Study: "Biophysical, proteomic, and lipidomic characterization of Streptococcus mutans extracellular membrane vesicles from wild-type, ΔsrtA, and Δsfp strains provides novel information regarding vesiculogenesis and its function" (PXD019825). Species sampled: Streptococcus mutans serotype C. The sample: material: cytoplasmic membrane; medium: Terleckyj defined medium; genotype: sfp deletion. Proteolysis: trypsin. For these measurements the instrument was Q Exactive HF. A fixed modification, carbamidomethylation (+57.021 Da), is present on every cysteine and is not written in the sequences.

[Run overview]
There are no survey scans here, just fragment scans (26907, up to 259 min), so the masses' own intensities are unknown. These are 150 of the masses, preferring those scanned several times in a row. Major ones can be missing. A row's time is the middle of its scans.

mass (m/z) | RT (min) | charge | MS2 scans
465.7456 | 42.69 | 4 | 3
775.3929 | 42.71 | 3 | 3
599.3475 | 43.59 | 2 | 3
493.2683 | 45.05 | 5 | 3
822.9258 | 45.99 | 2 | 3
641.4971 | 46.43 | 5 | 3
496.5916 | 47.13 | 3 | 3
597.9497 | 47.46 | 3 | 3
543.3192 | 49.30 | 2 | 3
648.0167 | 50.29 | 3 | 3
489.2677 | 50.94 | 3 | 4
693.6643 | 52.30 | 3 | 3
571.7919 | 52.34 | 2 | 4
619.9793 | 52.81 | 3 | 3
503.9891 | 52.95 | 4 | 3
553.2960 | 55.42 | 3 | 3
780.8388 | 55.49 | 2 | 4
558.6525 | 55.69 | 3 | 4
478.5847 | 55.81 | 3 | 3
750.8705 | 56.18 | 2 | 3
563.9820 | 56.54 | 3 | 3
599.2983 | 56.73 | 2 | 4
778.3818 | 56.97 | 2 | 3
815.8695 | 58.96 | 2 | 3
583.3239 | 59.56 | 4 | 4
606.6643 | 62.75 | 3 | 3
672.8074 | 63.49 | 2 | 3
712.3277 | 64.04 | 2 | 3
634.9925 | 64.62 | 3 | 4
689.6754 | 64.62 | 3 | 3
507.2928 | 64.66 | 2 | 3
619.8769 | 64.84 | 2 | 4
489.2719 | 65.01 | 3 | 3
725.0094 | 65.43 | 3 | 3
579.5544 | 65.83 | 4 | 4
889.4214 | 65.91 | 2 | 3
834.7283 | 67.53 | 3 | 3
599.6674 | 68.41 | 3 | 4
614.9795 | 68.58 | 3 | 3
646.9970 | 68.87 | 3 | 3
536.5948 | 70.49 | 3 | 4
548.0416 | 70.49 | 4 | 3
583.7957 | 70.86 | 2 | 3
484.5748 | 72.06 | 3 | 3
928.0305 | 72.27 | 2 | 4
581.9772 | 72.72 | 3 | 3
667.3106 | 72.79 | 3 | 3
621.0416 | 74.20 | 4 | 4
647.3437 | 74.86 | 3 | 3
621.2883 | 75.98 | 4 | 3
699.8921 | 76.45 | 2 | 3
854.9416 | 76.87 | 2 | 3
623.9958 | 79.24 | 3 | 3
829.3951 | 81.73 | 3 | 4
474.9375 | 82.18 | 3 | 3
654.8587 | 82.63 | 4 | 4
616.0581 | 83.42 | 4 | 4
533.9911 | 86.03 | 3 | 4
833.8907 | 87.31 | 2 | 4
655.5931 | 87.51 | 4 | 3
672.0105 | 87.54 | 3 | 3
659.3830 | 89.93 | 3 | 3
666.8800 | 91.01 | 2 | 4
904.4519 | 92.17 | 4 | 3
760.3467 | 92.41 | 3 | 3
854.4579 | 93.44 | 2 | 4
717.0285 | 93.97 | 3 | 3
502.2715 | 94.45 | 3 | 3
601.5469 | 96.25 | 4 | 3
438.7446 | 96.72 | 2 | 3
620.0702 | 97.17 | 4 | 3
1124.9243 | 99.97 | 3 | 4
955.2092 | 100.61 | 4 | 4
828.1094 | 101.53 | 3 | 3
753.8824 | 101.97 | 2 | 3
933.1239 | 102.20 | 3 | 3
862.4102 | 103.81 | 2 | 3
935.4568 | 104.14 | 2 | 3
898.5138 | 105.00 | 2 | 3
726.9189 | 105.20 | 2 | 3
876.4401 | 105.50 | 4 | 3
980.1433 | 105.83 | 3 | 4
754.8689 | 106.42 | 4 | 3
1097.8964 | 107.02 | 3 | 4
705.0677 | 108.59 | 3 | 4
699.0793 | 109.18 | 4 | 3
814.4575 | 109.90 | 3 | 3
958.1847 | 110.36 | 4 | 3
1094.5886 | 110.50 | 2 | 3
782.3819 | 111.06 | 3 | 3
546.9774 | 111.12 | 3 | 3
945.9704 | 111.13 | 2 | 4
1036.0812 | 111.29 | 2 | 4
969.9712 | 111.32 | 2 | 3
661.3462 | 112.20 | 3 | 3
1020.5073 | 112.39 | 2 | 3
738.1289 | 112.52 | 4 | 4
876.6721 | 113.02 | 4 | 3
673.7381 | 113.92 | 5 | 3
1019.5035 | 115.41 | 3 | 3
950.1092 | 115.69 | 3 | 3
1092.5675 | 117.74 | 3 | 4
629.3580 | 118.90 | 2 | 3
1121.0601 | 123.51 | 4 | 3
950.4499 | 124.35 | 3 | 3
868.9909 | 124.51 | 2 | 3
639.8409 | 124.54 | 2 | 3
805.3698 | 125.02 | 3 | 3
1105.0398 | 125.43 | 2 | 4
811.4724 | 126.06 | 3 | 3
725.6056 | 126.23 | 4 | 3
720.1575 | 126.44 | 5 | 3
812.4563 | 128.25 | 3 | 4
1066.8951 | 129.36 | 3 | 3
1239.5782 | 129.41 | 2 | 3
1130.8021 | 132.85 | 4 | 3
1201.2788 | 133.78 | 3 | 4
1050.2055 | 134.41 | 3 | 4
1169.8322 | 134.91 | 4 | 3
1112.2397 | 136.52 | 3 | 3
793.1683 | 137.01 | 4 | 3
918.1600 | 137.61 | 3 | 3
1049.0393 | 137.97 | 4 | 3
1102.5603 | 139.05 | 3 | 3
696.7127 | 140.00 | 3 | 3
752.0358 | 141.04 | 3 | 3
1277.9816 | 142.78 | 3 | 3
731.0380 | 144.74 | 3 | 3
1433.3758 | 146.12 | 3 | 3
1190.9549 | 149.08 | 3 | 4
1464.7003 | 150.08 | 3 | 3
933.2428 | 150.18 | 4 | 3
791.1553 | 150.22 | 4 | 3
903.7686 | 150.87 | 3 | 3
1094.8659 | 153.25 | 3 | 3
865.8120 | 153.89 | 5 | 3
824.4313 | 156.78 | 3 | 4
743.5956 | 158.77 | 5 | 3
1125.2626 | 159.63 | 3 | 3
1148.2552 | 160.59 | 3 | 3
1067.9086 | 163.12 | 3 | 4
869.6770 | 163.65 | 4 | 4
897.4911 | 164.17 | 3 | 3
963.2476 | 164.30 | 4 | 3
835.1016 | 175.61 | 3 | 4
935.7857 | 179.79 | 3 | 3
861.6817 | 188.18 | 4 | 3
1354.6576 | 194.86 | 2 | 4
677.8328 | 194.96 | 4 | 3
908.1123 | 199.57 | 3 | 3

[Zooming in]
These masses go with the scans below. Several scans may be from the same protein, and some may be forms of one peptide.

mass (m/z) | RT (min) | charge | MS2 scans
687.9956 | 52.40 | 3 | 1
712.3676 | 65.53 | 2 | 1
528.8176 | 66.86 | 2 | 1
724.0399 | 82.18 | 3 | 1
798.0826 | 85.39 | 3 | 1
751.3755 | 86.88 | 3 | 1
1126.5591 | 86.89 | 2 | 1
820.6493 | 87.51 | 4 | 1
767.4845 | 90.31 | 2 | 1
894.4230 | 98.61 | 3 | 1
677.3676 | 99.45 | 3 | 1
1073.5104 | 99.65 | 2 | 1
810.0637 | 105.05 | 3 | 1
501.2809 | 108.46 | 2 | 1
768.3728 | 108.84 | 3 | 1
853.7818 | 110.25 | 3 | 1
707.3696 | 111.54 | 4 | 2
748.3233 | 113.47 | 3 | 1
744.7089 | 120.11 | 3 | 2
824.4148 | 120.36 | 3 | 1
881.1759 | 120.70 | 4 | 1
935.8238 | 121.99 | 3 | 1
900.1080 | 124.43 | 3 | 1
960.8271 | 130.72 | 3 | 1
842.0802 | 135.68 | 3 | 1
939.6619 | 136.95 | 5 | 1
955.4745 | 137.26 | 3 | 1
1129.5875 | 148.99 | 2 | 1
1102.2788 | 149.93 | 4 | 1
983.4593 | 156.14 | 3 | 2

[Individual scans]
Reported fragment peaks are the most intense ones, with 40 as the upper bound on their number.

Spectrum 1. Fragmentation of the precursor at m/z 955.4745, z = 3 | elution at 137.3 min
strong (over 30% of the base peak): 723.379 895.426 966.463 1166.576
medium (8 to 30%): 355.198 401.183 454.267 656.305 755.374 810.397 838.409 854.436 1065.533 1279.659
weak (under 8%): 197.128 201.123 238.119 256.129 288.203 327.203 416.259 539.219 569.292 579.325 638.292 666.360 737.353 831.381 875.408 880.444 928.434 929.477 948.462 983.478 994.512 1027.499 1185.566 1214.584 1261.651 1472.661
Likeliest peptide: none found

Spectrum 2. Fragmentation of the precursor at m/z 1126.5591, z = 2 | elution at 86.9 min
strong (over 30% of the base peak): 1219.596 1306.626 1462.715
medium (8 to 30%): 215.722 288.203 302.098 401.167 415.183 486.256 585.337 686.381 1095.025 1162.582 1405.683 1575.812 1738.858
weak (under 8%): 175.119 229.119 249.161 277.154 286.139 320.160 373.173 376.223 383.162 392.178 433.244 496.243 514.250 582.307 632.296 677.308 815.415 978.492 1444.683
Likeliest peptide: LDEGVYIGVSGPSYETPAEIR
Confidence in the match: secure
Protein: Purine nucleoside phosphorylase (IGS65_002175, A0AAX1K3F8)
Fragment matches:
| m/z | ion |
|---|---|
| 175.119 | y1 |
| 229.119 | b2 |
| 249.161 | int. YI-CO |
| 277.154 | int. YI |
| 286.139 | int. EGV |
| 288.203 | y2 |
| 302.098 | int. DEG |
| 320.160 | int. GVY |
| 376.223 | int. VYI |
| 401.167 | int. DEGV |
| 415.183 | b4 |
| 433.244 | int. GVYI |
| 486.256 | a5 |
| 496.243 | b5-H2O |
| 514.250 | b5 |
| 585.337 | y5 |
| 677.308 | b6 |
| 686.381 | y6 |
| 815.415 | y7 |
| 978.492 | y8 |
| 1162.582 | y10 |
| 1219.596 | y11 |
| 1306.626 | y12 |
| 1405.683 | y13 |
| 1444.683 | y14-H2O |
| 1462.715 | y14 |
| 1575.812 | y15 |
| 1738.858 | y16 |

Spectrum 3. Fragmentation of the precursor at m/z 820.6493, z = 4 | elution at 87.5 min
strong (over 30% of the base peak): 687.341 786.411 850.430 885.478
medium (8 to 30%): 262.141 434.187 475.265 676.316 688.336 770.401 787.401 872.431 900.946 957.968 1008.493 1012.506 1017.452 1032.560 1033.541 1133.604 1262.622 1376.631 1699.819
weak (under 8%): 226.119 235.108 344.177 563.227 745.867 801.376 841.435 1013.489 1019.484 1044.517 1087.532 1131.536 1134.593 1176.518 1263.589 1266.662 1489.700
Likeliest peptide: DKQGQMLAFSSATNTPIISINRDDLEGDDK
Confidence in the match: probable
Protein: ABC transporter ATP-binding protein (rgpDc, O82876)
Fragment matches:
| m/z | ion |
|---|---|
| 226.119 | b2-H2O |
| 262.141 | y2 |
| 434.187 | y4 |
| 563.227 | y5 |
| 676.316 | y6 |
| 841.435 | y15-H2O^2 |
| 850.430 | y15^2 |
| 872.431 | b8 |
| 900.946 | y16^2 |
| 957.968 | y17^2 |
| 1008.493 | y18^2 |
| 1019.484 | b9 |
| 1087.532 | y20^2 |
| 1176.518 | y10 |
| 1376.631 | y12 |
| 1489.700 | y13 |
| 1699.819 | y15 |
Another precursor seems to contribute: GAVKVEADANGWETFVVPDSVGGR, 3+, precursor 820.74. Ions: y5 475.265, y7 687.341, b8 770.401, y8 786.411, y9 885.478, b11 1012.506

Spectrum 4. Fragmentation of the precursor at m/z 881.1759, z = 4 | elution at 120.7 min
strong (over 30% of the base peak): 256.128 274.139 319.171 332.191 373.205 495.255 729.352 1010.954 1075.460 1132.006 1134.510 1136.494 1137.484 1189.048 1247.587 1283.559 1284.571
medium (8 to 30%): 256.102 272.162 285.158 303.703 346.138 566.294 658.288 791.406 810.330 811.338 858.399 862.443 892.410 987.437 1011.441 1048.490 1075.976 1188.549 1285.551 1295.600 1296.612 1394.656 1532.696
Likeliest peptide: TTAVLFGDGAGGVLLEADSSEHFLFESIHSDGSR
Confidence in the match: probable
Protein: Beta-ketoacyl-[acyl-carrier-protein] synthase III (fabH, Q8DSN2)
Fragment matches:
| m/z | ion |
|---|---|
| 256.128 | b3-H2O |
| 274.139 | b3 |
| 319.171 | y3 |
| 373.205 | b4 |
| 658.288 | y6 |
| 858.399 | y8 |
| 862.443 | b9 |
| 987.437 | y9 |
| 1010.954 | y18^2 |
| 1075.460 | y19^2 |
| 1132.006 | y20^2 |
| 1134.510 | y10 |
| 1188.549 | y21^2 |
| 1189.048 | y21^2 13C |
| 1247.587 | y11 |
| 1394.656 | y12 |
Another precursor seems to contribute: M(ox)YESSPVAFDTIFDEYYAYGQK, 3+, precursor 880.72. Ions: y3 332.191, y4 495.255, y6 729.352, b7 810.330, y7 892.410

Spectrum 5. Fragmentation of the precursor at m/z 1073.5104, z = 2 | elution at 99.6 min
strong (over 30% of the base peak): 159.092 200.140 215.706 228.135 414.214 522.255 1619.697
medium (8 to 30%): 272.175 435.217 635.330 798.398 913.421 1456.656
Likeliest peptide: NIWIYNDNSLDYLSSGSGK
Confidence in the match: secure
Protein: ABC transporter ATP-binding protein (rgpDc, O82876)
Fragment matches:
| m/z | ion |
|---|---|
| 159.092 | imm(W) |
| 200.140 | a2 |
| 228.135 | b2 |
| 414.214 | b3 |
| 435.217 | y5 |
| 522.255 | y6 |
| 635.330 | y7 |
| 798.398 | y8 |
| 913.421 | y9 |
| 1456.656 | y14 |
| 1619.697 | y15 |

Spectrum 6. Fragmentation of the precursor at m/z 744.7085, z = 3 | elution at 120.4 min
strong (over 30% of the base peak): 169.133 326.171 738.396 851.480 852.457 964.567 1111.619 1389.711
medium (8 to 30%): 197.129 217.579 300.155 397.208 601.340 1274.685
Likeliest peptide: SDMPVEAIDYFLLHQANIR
Confidence in the match: probable
Protein: Beta-ketoacyl-[acyl-carrier-protein] synthase III (fabH, Q8DSN2)
Fragment matches:
| m/z | ion |
|---|---|
| 169.133 | int. PV-CO |
| 197.129 | int. PV |
| 300.155 | int. VEA |
| 326.171 | int. PVE |
| 397.208 | int. PVEA |
| 601.340 | y5 |
| 738.396 | y6 |
| 851.480 | y7 |
| 964.567 | y8 |
| 1111.619 | y9 |
| 1274.685 | y10 |
| 1389.711 | y11 |

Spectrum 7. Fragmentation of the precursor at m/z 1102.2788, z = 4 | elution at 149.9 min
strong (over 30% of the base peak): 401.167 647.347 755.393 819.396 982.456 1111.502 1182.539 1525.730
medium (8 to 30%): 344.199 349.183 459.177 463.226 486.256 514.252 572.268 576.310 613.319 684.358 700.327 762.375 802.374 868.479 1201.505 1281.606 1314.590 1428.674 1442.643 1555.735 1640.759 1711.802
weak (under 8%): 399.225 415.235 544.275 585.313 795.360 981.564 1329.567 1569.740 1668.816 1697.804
Likeliest peptide: no confident match

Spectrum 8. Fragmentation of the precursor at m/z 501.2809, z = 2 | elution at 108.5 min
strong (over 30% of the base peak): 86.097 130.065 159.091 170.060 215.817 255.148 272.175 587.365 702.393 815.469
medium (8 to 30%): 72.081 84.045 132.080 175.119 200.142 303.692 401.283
Likeliest peptide: WLDWLIR
Confidence in the match: secure
Protein: NUDIX hydrolase (IGS65_001565, A0AAX1K3U9)
Fragment matches:
| m/z | ion |
|---|---|
| 86.097 | imm(L/I) |
| 159.091 | imm(W) |
| 175.119 | y1 |
| 272.175 | a2 |
| 401.283 | y3 |
| 587.365 | y4 |
| 702.393 | y5 |
| 815.469 | y6 |

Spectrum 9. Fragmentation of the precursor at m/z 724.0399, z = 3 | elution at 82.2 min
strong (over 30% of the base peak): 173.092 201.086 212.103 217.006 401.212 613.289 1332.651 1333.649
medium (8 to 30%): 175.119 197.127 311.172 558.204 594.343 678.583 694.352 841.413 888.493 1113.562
Likeliest peptide: unidentified

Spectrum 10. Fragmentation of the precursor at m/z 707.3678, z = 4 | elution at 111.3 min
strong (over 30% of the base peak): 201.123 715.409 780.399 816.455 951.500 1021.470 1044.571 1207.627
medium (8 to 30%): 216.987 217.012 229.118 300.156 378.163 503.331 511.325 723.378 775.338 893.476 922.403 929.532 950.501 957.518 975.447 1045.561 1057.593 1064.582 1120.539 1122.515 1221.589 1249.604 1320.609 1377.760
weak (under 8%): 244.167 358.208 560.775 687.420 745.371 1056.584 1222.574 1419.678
Likeliest peptide: SIENYRPDFVVEAVYDLTPDSLRK
Confidence in the match: probable
Protein: Hydrolase (SMU_1802c, Q8DSI3)
Fragment matches:
| m/z | ion |
|---|---|
| 201.123 | b2 |
| 229.118 | int. VE |
| 300.156 | int. VEA |
| 358.208 | y6^2 |
| 378.163 | int. VYD |
| 503.331 | y4 |
| 715.409 | y6 |
| 745.371 | b6-H2O |
| 816.455 | y7 |
| 929.532 | y8 |
| 975.447 | b8 |
| 1044.571 | y9 |
| 1122.515 | b9 |
| 1207.627 | y10 |
| 1221.589 | b10 |

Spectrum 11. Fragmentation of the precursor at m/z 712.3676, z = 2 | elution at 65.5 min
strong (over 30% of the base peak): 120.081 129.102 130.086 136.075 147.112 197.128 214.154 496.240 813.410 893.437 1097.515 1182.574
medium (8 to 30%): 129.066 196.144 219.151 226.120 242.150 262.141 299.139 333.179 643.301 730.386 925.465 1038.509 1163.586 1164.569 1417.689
Likeliest peptide: QISGPQGLFYADK
Confidence in the match: secure
Protein: NADH oxidase (Q54453)
Fragment matches:
| m/z | ion |
|---|---|
| 120.081 | imm(F) |
| 129.102 | y1-H2O |
| 130.086 | y1-NH3 |
| 136.075 | imm(Y) |
| 147.112 | y1 |
| 214.154 | a2 |
| 226.120 | int. PQ |
| 242.150 | b2 |
| 262.141 | y2 |
| 333.179 | y3 |
| 496.240 | y4 |
| 643.301 | y5 |
| 813.410 | y7 |
| 1038.509 | y9 |
| 1164.569 | y11-H2O |
| 1182.574 | y11 |

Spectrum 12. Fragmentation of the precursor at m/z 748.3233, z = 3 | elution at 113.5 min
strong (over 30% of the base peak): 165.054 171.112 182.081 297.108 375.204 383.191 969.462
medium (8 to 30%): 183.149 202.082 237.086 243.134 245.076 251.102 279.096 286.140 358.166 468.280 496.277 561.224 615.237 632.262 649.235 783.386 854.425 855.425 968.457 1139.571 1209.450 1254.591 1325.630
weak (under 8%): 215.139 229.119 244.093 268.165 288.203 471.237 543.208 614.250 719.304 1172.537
Likeliest peptide: NSSSGQASSSSNDPIGDILEDY
Confidence in the match: probable
Protein: PTS mannose/fructose/sorbose transporter subunit IIC (IGS65_009090, A0AAX1K234)
Fragment matches:
| m/z | ion |
|---|---|
| 182.081 | y1 |
| 202.082 | b2 |
| 268.165 | int. PIG |
| 279.096 | y2-H2O |
| 286.140 | int. IGD |
| 297.108 | y2 |
| 383.191 | int. DPIG |
| 496.277 | int. PIGDI |
| 561.224 | b6 |
| 614.250 | b7-H2O |
| 615.237 | b7-NH3 |
| 632.262 | b7 |
| 1209.450 | b13 |

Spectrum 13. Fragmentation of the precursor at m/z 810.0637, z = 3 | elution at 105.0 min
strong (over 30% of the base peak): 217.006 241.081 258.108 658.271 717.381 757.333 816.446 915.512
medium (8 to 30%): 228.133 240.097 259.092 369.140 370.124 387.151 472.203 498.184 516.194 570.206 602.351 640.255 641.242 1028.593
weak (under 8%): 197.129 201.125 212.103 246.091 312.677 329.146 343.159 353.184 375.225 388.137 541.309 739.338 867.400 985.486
Likeliest peptide: QEEEAAVQEEEQIVVDNLEVK
Confidence in the match: secure
Protein: ABC transporter ATP-binding protein (rgpDc, O82876)
Fragment matches:
| m/z | ion |
|---|---|
| 228.133 | int. VQ |
| 240.097 | b2-H2O |
| 241.081 | b2-NH3 |
| 258.108 | b2 |
| 259.092 | int. EE |
| 329.146 | int. VDN |
| 343.159 | int. DNL |
| 369.140 | b3-H2O |
| 370.124 | b3-NH3 |
| 375.225 | y3 |
| 387.151 | b3 |
| 388.137 | int. EEE |
| 472.203 | int. DNLE |
| 498.184 | b4-H2O |
| 516.194 | b4 |
| 570.206 | b5-NH3 |
| 602.351 | y5 |
| 640.255 | b6-H2O |
| 641.242 | b6-NH3 |
| 658.271 | b6 |
| 717.381 | y6 |
| 757.333 | b7 |
| 816.446 | y7 |
| 915.512 | y8 |
| 1028.593 | y9 |

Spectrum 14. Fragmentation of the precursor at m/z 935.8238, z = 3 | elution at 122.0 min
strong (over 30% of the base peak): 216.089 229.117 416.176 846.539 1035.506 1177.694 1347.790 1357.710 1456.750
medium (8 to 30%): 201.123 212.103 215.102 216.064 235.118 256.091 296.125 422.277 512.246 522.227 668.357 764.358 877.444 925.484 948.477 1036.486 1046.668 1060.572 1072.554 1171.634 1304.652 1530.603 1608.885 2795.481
Likeliest peptide: LDVDENPNTAQNFGIMSIPTLLFKK
Confidence in the match: probable
Protein: Thioredoxin (trxA, A0AAX1K2Q5)
Fragment matches:
| m/z | ion |
|---|---|
| 201.123 | a2 |
| 229.117 | b2 |
| 422.277 | y3 |
| 512.246 | int. PNTAQ |
| 846.539 | y7 |
| 1046.668 | y9 |
| 1060.572 | y19^2 |
| 1177.694 | y10 |
| 1347.790 | y12 |
| 1608.885 | y14 |
Another precursor seems to contribute: DSAAAVDAVFSAVSSYLAK, 2+, precursor 936.47. Ions: b5 416.176, y6 668.357, y10 1072.554, y11 1171.634, y14 1456.750

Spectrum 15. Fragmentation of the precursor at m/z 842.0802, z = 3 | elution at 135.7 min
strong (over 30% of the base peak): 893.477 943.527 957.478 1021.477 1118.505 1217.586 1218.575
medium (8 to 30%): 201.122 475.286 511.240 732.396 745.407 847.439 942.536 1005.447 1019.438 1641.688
Likeliest peptide: none found

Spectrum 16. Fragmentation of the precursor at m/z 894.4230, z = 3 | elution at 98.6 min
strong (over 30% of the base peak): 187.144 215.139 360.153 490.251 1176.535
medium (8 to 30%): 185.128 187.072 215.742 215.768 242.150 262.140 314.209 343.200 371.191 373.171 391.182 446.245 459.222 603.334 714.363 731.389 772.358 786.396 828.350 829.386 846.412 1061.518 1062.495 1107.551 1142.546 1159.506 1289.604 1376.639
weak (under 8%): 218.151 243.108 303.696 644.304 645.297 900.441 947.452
Likeliest peptide: AIGEPFDVANQYSLDNTDQIVEDK
Confidence in the match: secure
Protein: ABC transporter ATP-binding protein (rgpDc, O82876)
Fragment matches:
| m/z | ion |
|---|---|
| 185.128 | b2 |
| 187.072 | int. GE |
| 242.150 | b3 |
| 243.108 | int. NQ |
| 262.140 | y2 |
| 360.153 | int. PFD |
| 371.191 | b4 |
| 373.171 | y3-H2O |
| 391.182 | y3 |
| 459.222 | int. PFDV |
| 490.251 | y4 |
| 603.334 | y5 |
| 644.304 | int. PFDVAN |
| 714.363 | y6-NH3 |
| 731.389 | y6 |
| 829.386 | y7-NH3 |
| 846.412 | y7 |
| 900.441 | b9 |
| 947.452 | y8 |
| 1061.518 | y9 |
| 1142.546 | b11 |
| 1159.506 | y10-NH3 |
| 1176.535 | y10 |
| 1289.604 | y11 |
| 1376.639 | y12 |

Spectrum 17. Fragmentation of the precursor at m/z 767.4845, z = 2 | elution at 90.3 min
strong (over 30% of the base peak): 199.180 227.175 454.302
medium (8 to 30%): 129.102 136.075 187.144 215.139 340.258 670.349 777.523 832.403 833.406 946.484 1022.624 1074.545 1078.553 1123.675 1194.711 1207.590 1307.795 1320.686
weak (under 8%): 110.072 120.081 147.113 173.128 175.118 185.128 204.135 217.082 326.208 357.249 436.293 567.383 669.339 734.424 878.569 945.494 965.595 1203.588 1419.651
Likeliest peptide: LILATGSTPILPPIK
Confidence in the match: secure
Protein: NADH oxidase (Q54453)
Fragment matches:
| m/z | ion |
|---|---|
| 129.102 | y1-H2O |
| 147.113 | y1 |
| 185.128 | int. LA |
| 199.180 | a2 |
| 227.175 | b2 |
| 340.258 | b3 |
| 357.249 | y3 |
| 436.293 | y4-H2O |
| 454.302 | y4 |
| 567.383 | y5 |
| 777.523 | y7 |
| 878.569 | y8 |
| 965.595 | y9 |
| 1022.624 | y10 |
| 1123.675 | y11 |
| 1194.711 | y12 |
| 1307.795 | y13 |

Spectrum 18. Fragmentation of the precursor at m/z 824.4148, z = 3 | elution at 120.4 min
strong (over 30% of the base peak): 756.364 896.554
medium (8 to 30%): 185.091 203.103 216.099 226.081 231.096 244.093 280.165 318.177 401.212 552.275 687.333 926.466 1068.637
Likeliest peptide: NEPSPYLETTLLNAGLGFYANGK isolated at M+2
Confidence in the match: uncertain
Protein: Anthranilate phosphoribosyltransferase (trpD, Q8DVF6), if the peptide is right
Fragment matches:
| m/z | ion |
|---|---|
| 185.091 | int. PS |
| 203.103 | int. TT |
| 216.099 | a2 |
| 226.081 | b2-H2O |
| 231.096 | int. ET |
| 244.093 | b2 |
| 318.177 | y3 |
| 552.275 | y5 |
| 687.333 | int. PSPYLE |
| 756.364 | y7 |
| 926.466 | y9 |

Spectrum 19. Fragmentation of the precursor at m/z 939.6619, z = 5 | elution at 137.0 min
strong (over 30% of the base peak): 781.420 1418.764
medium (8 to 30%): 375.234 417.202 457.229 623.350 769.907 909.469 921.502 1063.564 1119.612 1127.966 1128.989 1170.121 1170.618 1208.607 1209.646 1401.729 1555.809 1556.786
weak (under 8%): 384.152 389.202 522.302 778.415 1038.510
Likeliest peptide: not identified

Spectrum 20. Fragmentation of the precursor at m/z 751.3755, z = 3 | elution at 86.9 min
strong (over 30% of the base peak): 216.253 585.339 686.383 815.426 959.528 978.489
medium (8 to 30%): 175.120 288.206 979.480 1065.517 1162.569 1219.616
The same neutral mass as scan 2, in a different charge state and at about the same time. Shared peaks include that scan's y1, y2, y5, y6, y7, y8, y10 and y11.
Likeliest peptide: LDEGVYIGVSGPSYETPAEIR
Confidence in the match: probable
Protein: Purine nucleoside phosphorylase (IGS65_002175, A0AAX1K3F8)
Fragment matches:
| m/z | ion |
|---|---|
| 175.120 | y1 |
| 288.206 | y2 |
| 585.339 | y5 |
| 686.383 | y6 |
| 815.426 | y7 |
| 978.489 | y8 |
| 1065.517 | y9 |
| 1162.569 | y10 |
| 1219.616 | y11 |

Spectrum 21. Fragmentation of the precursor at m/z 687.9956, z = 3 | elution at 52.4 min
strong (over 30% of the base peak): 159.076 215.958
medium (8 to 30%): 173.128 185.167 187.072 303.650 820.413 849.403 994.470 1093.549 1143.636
Likeliest peptide: GESLTSGEHAVSSPFSQVDK
Confidence in the match: uncertain
Protein: Beta-ketoacyl-[acyl-carrier-protein] synthase III (fabH, Q8DSN2), if the peptide is right
Fragment matches:
| m/z | ion |
|---|---|
| 159.076 | a2 |
| 187.072 | b2 |
| 820.413 | y7 |
| 994.470 | y9 |
| 1093.549 | y10 |

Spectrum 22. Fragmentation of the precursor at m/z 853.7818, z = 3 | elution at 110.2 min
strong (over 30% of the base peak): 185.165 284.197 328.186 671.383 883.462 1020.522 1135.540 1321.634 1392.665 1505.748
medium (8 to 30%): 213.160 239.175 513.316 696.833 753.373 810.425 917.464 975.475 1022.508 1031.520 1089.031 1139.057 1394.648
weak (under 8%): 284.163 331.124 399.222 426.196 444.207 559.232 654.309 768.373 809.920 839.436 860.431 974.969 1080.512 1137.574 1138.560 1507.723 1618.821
Likeliest peptide: AVLVDLDNTLIAWDHPDGTPQLR
Confidence in the match: secure
Protein: Hydrolase (SMU_1802c, Q8DSI3)
Fragment matches:
| m/z | ion |
|---|---|
| 185.165 | int. VL-CO |
| 213.160 | int. VL |
| 284.197 | b3 |
| 328.186 | int. LVD |
| 331.124 | int. DNT |
| 444.207 | int. LDNT |
| 513.316 | y4 |
| 671.383 | y6 |
| 696.833 | y12^2 |
| 753.373 | y13^2 |
| 809.920 | y14^2 |
| 810.425 | y14^2 13C |
| 883.462 | y8 |
| 917.464 | y16^2 |
| 974.969 | y17^2 |
| 1020.522 | y9 |
| 1022.508 | y18-H2O^2 |
| 1031.520 | y18^2 |
| 1080.512 | y19-NH3^2 |
| 1089.031 | y19^2 |
| 1135.540 | y10 |
| 1138.560 | y20^2 |
| 1139.057 | y20^2 13C |
| 1321.634 | y11 |
| 1392.665 | y12 |
| 1505.748 | y13 |
| 1618.821 | y14 |

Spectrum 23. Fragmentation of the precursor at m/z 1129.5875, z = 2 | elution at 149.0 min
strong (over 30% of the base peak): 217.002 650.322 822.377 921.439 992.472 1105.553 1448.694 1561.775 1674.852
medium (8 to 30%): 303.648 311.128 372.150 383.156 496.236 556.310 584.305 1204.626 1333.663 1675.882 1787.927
Likeliest peptide: AQGDVLILDEVLAVGDEAFQR
Confidence in the match: secure
Protein: ABC transporter ATP-binding protein (rgpDc, O82876)
Fragment matches:
| m/z | ion |
|---|---|
| 372.150 | b4 |
| 556.310 | a6 |
| 584.305 | b6 |
| 650.322 | y5 |
| 822.377 | y7 |
| 921.439 | y8 |
| 992.472 | y9 |
| 1105.553 | y10 |
| 1204.626 | y11 |
| 1333.663 | y12 |
| 1448.694 | y13 |
| 1561.775 | y14 |
| 1674.852 | y15 |
| 1787.927 | y16 |

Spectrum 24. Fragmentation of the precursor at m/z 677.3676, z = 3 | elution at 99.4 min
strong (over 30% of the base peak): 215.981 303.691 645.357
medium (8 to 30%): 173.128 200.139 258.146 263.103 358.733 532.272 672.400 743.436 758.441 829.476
Likeliest peptide: FDLNNIKENLAIIEQQK
Confidence in the match: probable
Protein: Chemotaxis protein (IGS65_005815, A0AAX1K173)
Fragment matches:
| m/z | ion |
|---|---|
| 258.146 | y2-NH3 |
| 263.103 | b2 |
| 532.272 | y4 |
| 645.357 | y5 |
| 758.441 | y6 |
| 829.476 | y7 |

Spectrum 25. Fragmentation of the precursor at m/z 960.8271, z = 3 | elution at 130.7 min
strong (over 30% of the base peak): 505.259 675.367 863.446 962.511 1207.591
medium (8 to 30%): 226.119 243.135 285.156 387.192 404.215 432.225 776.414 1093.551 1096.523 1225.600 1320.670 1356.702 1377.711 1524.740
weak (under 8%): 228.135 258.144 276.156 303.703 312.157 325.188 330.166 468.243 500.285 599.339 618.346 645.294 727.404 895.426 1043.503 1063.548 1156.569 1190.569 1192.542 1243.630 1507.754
Likeliest peptide: LESLGVQGSN(deam)GISIFGLNMVSTGLTQEK
Confidence in the match: probable
Protein: NADH oxidase (Q54453)
Fragment matches:
| m/z | ion |
|---|---|
| 228.135 | int. VQ |
| 243.135 | b2 |
| 258.144 | y2-H2O |
| 276.156 | y2 |
| 285.156 | int. GVQ |
| 312.157 | b3-H2O |
| 330.166 | b3 |
| 387.192 | y3-NH3 |
| 404.215 | y3 |
| 432.225 | y8^2 |
| 505.259 | y4 |
| 599.339 | b6 |
| 618.346 | y5 |
| 675.367 | y6 |
| 727.404 | b7 |
| 776.414 | y7 |
| 863.446 | y8 |
| 962.511 | y9 |
| 1043.503 | b11 |
| 1093.551 | y10 |
| 1156.569 | b12 |
| 1190.569 | y11-NH3 |
| 1207.591 | y11 |
| 1225.600 | b13-H2O |
| 1243.630 | b13 |
| 1320.670 | y12 |
| 1356.702 | b14 |
| 1377.711 | y13 |
| 1507.754 | y14-NH3 |

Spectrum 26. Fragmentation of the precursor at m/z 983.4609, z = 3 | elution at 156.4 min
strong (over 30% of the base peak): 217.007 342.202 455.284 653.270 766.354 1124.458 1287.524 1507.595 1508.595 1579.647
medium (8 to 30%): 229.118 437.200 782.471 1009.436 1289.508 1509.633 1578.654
Likeliest peptide: EVILIDVVDTCLAGYYDQDLSEMMR
Confidence in the match: secure
Protein: NADH oxidase (Q54453)
Fragment matches:
| m/z | ion |
|---|---|
| 229.118 | b2 |
| 342.202 | b3 |
| 437.200 | y3 |
| 455.284 | b4 |
| 653.270 | y5 |
| 766.354 | y6 |
| 782.471 | b7 |
| 1009.436 | y8 |
| 1124.458 | y9 |
| 1287.524 | y10 |
| 1507.595 | y12 |
| 1508.595 | y12 13C |
| 1578.654 | y13 |
| 1579.647 | y13 13C |

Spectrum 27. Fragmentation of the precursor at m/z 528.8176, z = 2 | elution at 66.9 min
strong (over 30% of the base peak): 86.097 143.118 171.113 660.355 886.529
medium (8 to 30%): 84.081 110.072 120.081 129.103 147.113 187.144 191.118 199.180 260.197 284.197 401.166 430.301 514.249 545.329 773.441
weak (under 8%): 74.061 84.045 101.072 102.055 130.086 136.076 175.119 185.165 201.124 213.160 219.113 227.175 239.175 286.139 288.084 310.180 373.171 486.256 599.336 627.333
Likeliest peptide: AVLIDDGLIK
Confidence in the match: secure
Protein: ABC transporter ATP-binding protein (rgpDc, O82876)
Fragment matches:
| m/z | ion |
|---|---|
| 84.081 | imm(K-NH3) |
| 86.097 | imm(L/I) |
| 129.103 | y1-H2O |
| 130.086 | y1-NH3 |
| 143.118 | a2 |
| 147.113 | y1 |
| 171.113 | b2 |
| 185.165 | int. VL-CO |
| 199.180 | int. LI-CO |
| 213.160 | int. VL |
| 227.175 | int. LI |
| 260.197 | y2 |
| 284.197 | b3 |
| 286.139 | int. DGL |
| 288.084 | int. DDG |
| 401.166 | int. IDDG |
| 430.301 | y4 |
| 545.329 | y5 |
| 599.336 | a6 |
| 627.333 | b6 |
| 660.355 | y6 |
| 773.441 | y7 |
| 886.529 | y8 |

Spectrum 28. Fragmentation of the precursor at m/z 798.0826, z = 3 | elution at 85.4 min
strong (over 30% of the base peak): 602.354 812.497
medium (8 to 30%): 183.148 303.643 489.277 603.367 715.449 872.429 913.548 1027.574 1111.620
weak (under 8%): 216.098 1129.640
Against scan 3, the neutral mass is about 887.34 Da lighter. Recurring here: scan 3's b8. Moved by the same mass: scan 3's y12 to 489.277 (y4 here), y13 to 602.354 (y5 here).
Likeliest peptide: DKQGQMLAFSSATNTPIISINR
Confidence in the match: probable
Protein: ABC transporter ATP-binding protein (rgpDc, O82876)
Fragment matches:
| m/z | ion |
|---|---|
| 216.098 | int. TN |
| 489.277 | y4 |
| 602.354 | y5 |
| 715.449 | y6 |
| 812.497 | y7 |
| 872.429 | b8 |
| 913.548 | y8 |
| 1027.574 | y9 |
| 1111.620 | y10-NH3 |

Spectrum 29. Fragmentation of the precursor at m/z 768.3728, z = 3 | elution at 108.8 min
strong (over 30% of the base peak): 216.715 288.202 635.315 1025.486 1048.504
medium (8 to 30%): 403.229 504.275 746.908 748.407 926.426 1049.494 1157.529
Likeliest peptide: YGFSKDEVVMVGDQLMTDIR
Confidence in the match: probable
Protein: Hydrolase (SMU_1802c, Q8DSI3)
Fragment matches:
| m/z | ion |
|---|---|
| 288.202 | y2 |
| 403.229 | y3 |
| 504.275 | y4 |
| 635.315 | y5 |
| 748.407 | y6 |
| 926.426 | b8 |
| 1025.486 | b9 |
| 1048.504 | y9 |

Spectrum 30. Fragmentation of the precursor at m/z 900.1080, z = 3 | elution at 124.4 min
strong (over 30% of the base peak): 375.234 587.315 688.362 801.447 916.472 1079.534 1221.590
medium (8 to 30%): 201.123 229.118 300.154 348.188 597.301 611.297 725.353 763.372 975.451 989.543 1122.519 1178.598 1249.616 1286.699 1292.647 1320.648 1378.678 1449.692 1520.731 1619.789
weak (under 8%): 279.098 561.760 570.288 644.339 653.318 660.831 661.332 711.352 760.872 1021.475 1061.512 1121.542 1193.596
Compared with scan 10, the neutral mass is about 128.14 Da lighter. The peaks in common include scan 10's b2, b8, b9 and b10.
Likeliest peptide: SIENYRPDFVVEAVYDLTPDSLR
Confidence in the match: probable
Protein: Hydrolase (SMU_1802c, Q8DSI3)
Fragment matches:
| m/z | ion |
|---|---|
| 201.123 | b2 |
| 229.118 | int. VE |
| 279.098 | int. YD |
| 300.154 | int. VEA |
| 375.234 | y3 |
| 561.760 | b9^2 |
| 570.288 | y5-NH3 |
| 587.315 | y5 |
| 611.297 | b10^2 |
| 660.831 | b11^2 |
| 661.332 | b11^2 13C |
| 688.362 | y6 |
| 725.353 | b12^2 |
| 760.872 | b13^2 |
| 763.372 | b6 |
| 801.447 | y7 |
| 916.472 | y8 |
| 975.451 | b8 |
| 1061.512 | y9-H2O |
| 1079.534 | y9 |
| 1122.519 | b9 |
| 1178.598 | y10 |
| 1193.596 | a10 |
| 1221.590 | b10 |
| 1249.616 | y21^2 |
| 1320.648 | b11 |
| 1378.678 | y12 |
| 1449.692 | b12 |
| 1520.731 | b13 |
| 1619.789 | b14 |

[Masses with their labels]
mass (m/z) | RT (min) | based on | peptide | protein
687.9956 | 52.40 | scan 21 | GESLTSGEHAVSSPFSQVDK (uncertain) | fabH, if the peptide is right
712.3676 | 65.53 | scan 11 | QISGPQGLFYADK | NADH oxidase (Q54453)
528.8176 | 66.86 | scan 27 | AVLIDDGLIK | rgpDc
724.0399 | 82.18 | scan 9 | unassigned | -
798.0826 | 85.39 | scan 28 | DKQGQMLAFSSATNTPIISINR | rgpDc
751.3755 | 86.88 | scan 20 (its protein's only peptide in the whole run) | LDEGVYIGVSGPSYETPAEIR | Purine nucleoside phosphorylase (A0AAX1K3F8) (rests on one peptide)
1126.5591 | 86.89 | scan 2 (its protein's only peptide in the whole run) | LDEGVYIGVSGPSYETPAEIR | Purine nucleoside phosphorylase (A0AAX1K3F8) (rests on one peptide)
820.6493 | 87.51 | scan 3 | DKQGQMLAFSSATNTPIISINRDDLEGDDK | rgpDc
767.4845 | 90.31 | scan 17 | LILATGSTPILPPIK | NADH oxidase (Q54453)
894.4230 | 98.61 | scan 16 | AIGEPFDVANQYSLDNTDQIVEDK | rgpDc
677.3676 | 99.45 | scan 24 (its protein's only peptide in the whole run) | FDLNNIKENLAIIEQQK | Chemotaxis protein (A0AAX1K173) (rests on one peptide)
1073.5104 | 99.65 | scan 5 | NIWIYNDNSLDYLSSGSGK | rgpDc
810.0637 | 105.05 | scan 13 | QEEEAAVQEEEQIVVDNLEVK | rgpDc
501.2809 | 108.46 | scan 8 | WLDWLIR | NUDIX hydrolase (A0AAX1K3U9)
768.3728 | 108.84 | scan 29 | YGFSKDEVVMVGDQLMTDIR | Hydrolase (Q8DSI3)
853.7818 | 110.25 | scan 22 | AVLVDLDNTLIAWDHPDGTPQLR | Hydrolase (Q8DSI3)
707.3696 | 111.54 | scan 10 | SIENYRPDFVVEAVYDLTPDSLRK | Hydrolase (Q8DSI3)
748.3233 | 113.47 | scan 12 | NSSSGQASSSSNDPIGDILEDY | PTS mannose/fructose/sorbose transporter subunit IIC (A0AAX1K234)
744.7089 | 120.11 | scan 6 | SDMPVEAIDYFLLHQANIR | fabH
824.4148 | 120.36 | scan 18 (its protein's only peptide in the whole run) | NEPSPYLETTLLNAGLGFYANGK isolated at M+2 (uncertain) | trpD, if the peptide is right (rests on one peptide)
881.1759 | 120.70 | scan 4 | TTAVLFGDGAGGVLLEADSSEHFLFESIHSDGSR | fabH
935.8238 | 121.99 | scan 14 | LDVDENPNTAQNFGIMSIPTLLFKK | trxA
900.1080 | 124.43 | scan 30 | SIENYRPDFVVEAVYDLTPDSLR | Hydrolase (Q8DSI3)
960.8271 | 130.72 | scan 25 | LESLGVQGSN(deam)GISIFGLNMVSTGLTQEK | NADH oxidase (Q54453)
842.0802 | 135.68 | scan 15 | unassigned | -
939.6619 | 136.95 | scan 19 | unassigned | -
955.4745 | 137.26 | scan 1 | unassigned | -
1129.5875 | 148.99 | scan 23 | AQGDVLILDEVLAVGDEAFQR | rgpDc
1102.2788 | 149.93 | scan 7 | unassigned | -
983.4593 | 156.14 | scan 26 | EVILIDVVDTCLAGYYDQDLSEMMR | NADH oxidase (Q54453)

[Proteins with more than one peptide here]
- Scans 3, 5, 13, 16, 23, 27 and 28: 7 peptides of ABC transporter ATP-binding protein (rgpDc, O82876). These scans cover residues 168-188, 221-275, 314-332 and 357-386 of its 405 residues.
- Scans 4 and 6: 2 peptides of Beta-ketoacyl-[acyl-carrier-protein] synthase III (fabH, Q8DSN2). These scans cover residues 152-185 and 237-255 of its 325 residues. Scan 21 may belong here too.
- Scans 10, 22, 29 and 30: 4 peptides of Hydrolase (SMU_1802c, Q8DSI3). These scans cover residues 2-25, 30-52 and 106-125 of its 175 residues.
- Scans 11, 17, 25 and 26: 4 peptides of NADH oxidase (Q54453). These scans cover residues 53-65, 107-121, 187-211 and 331-358 of its 457 residues.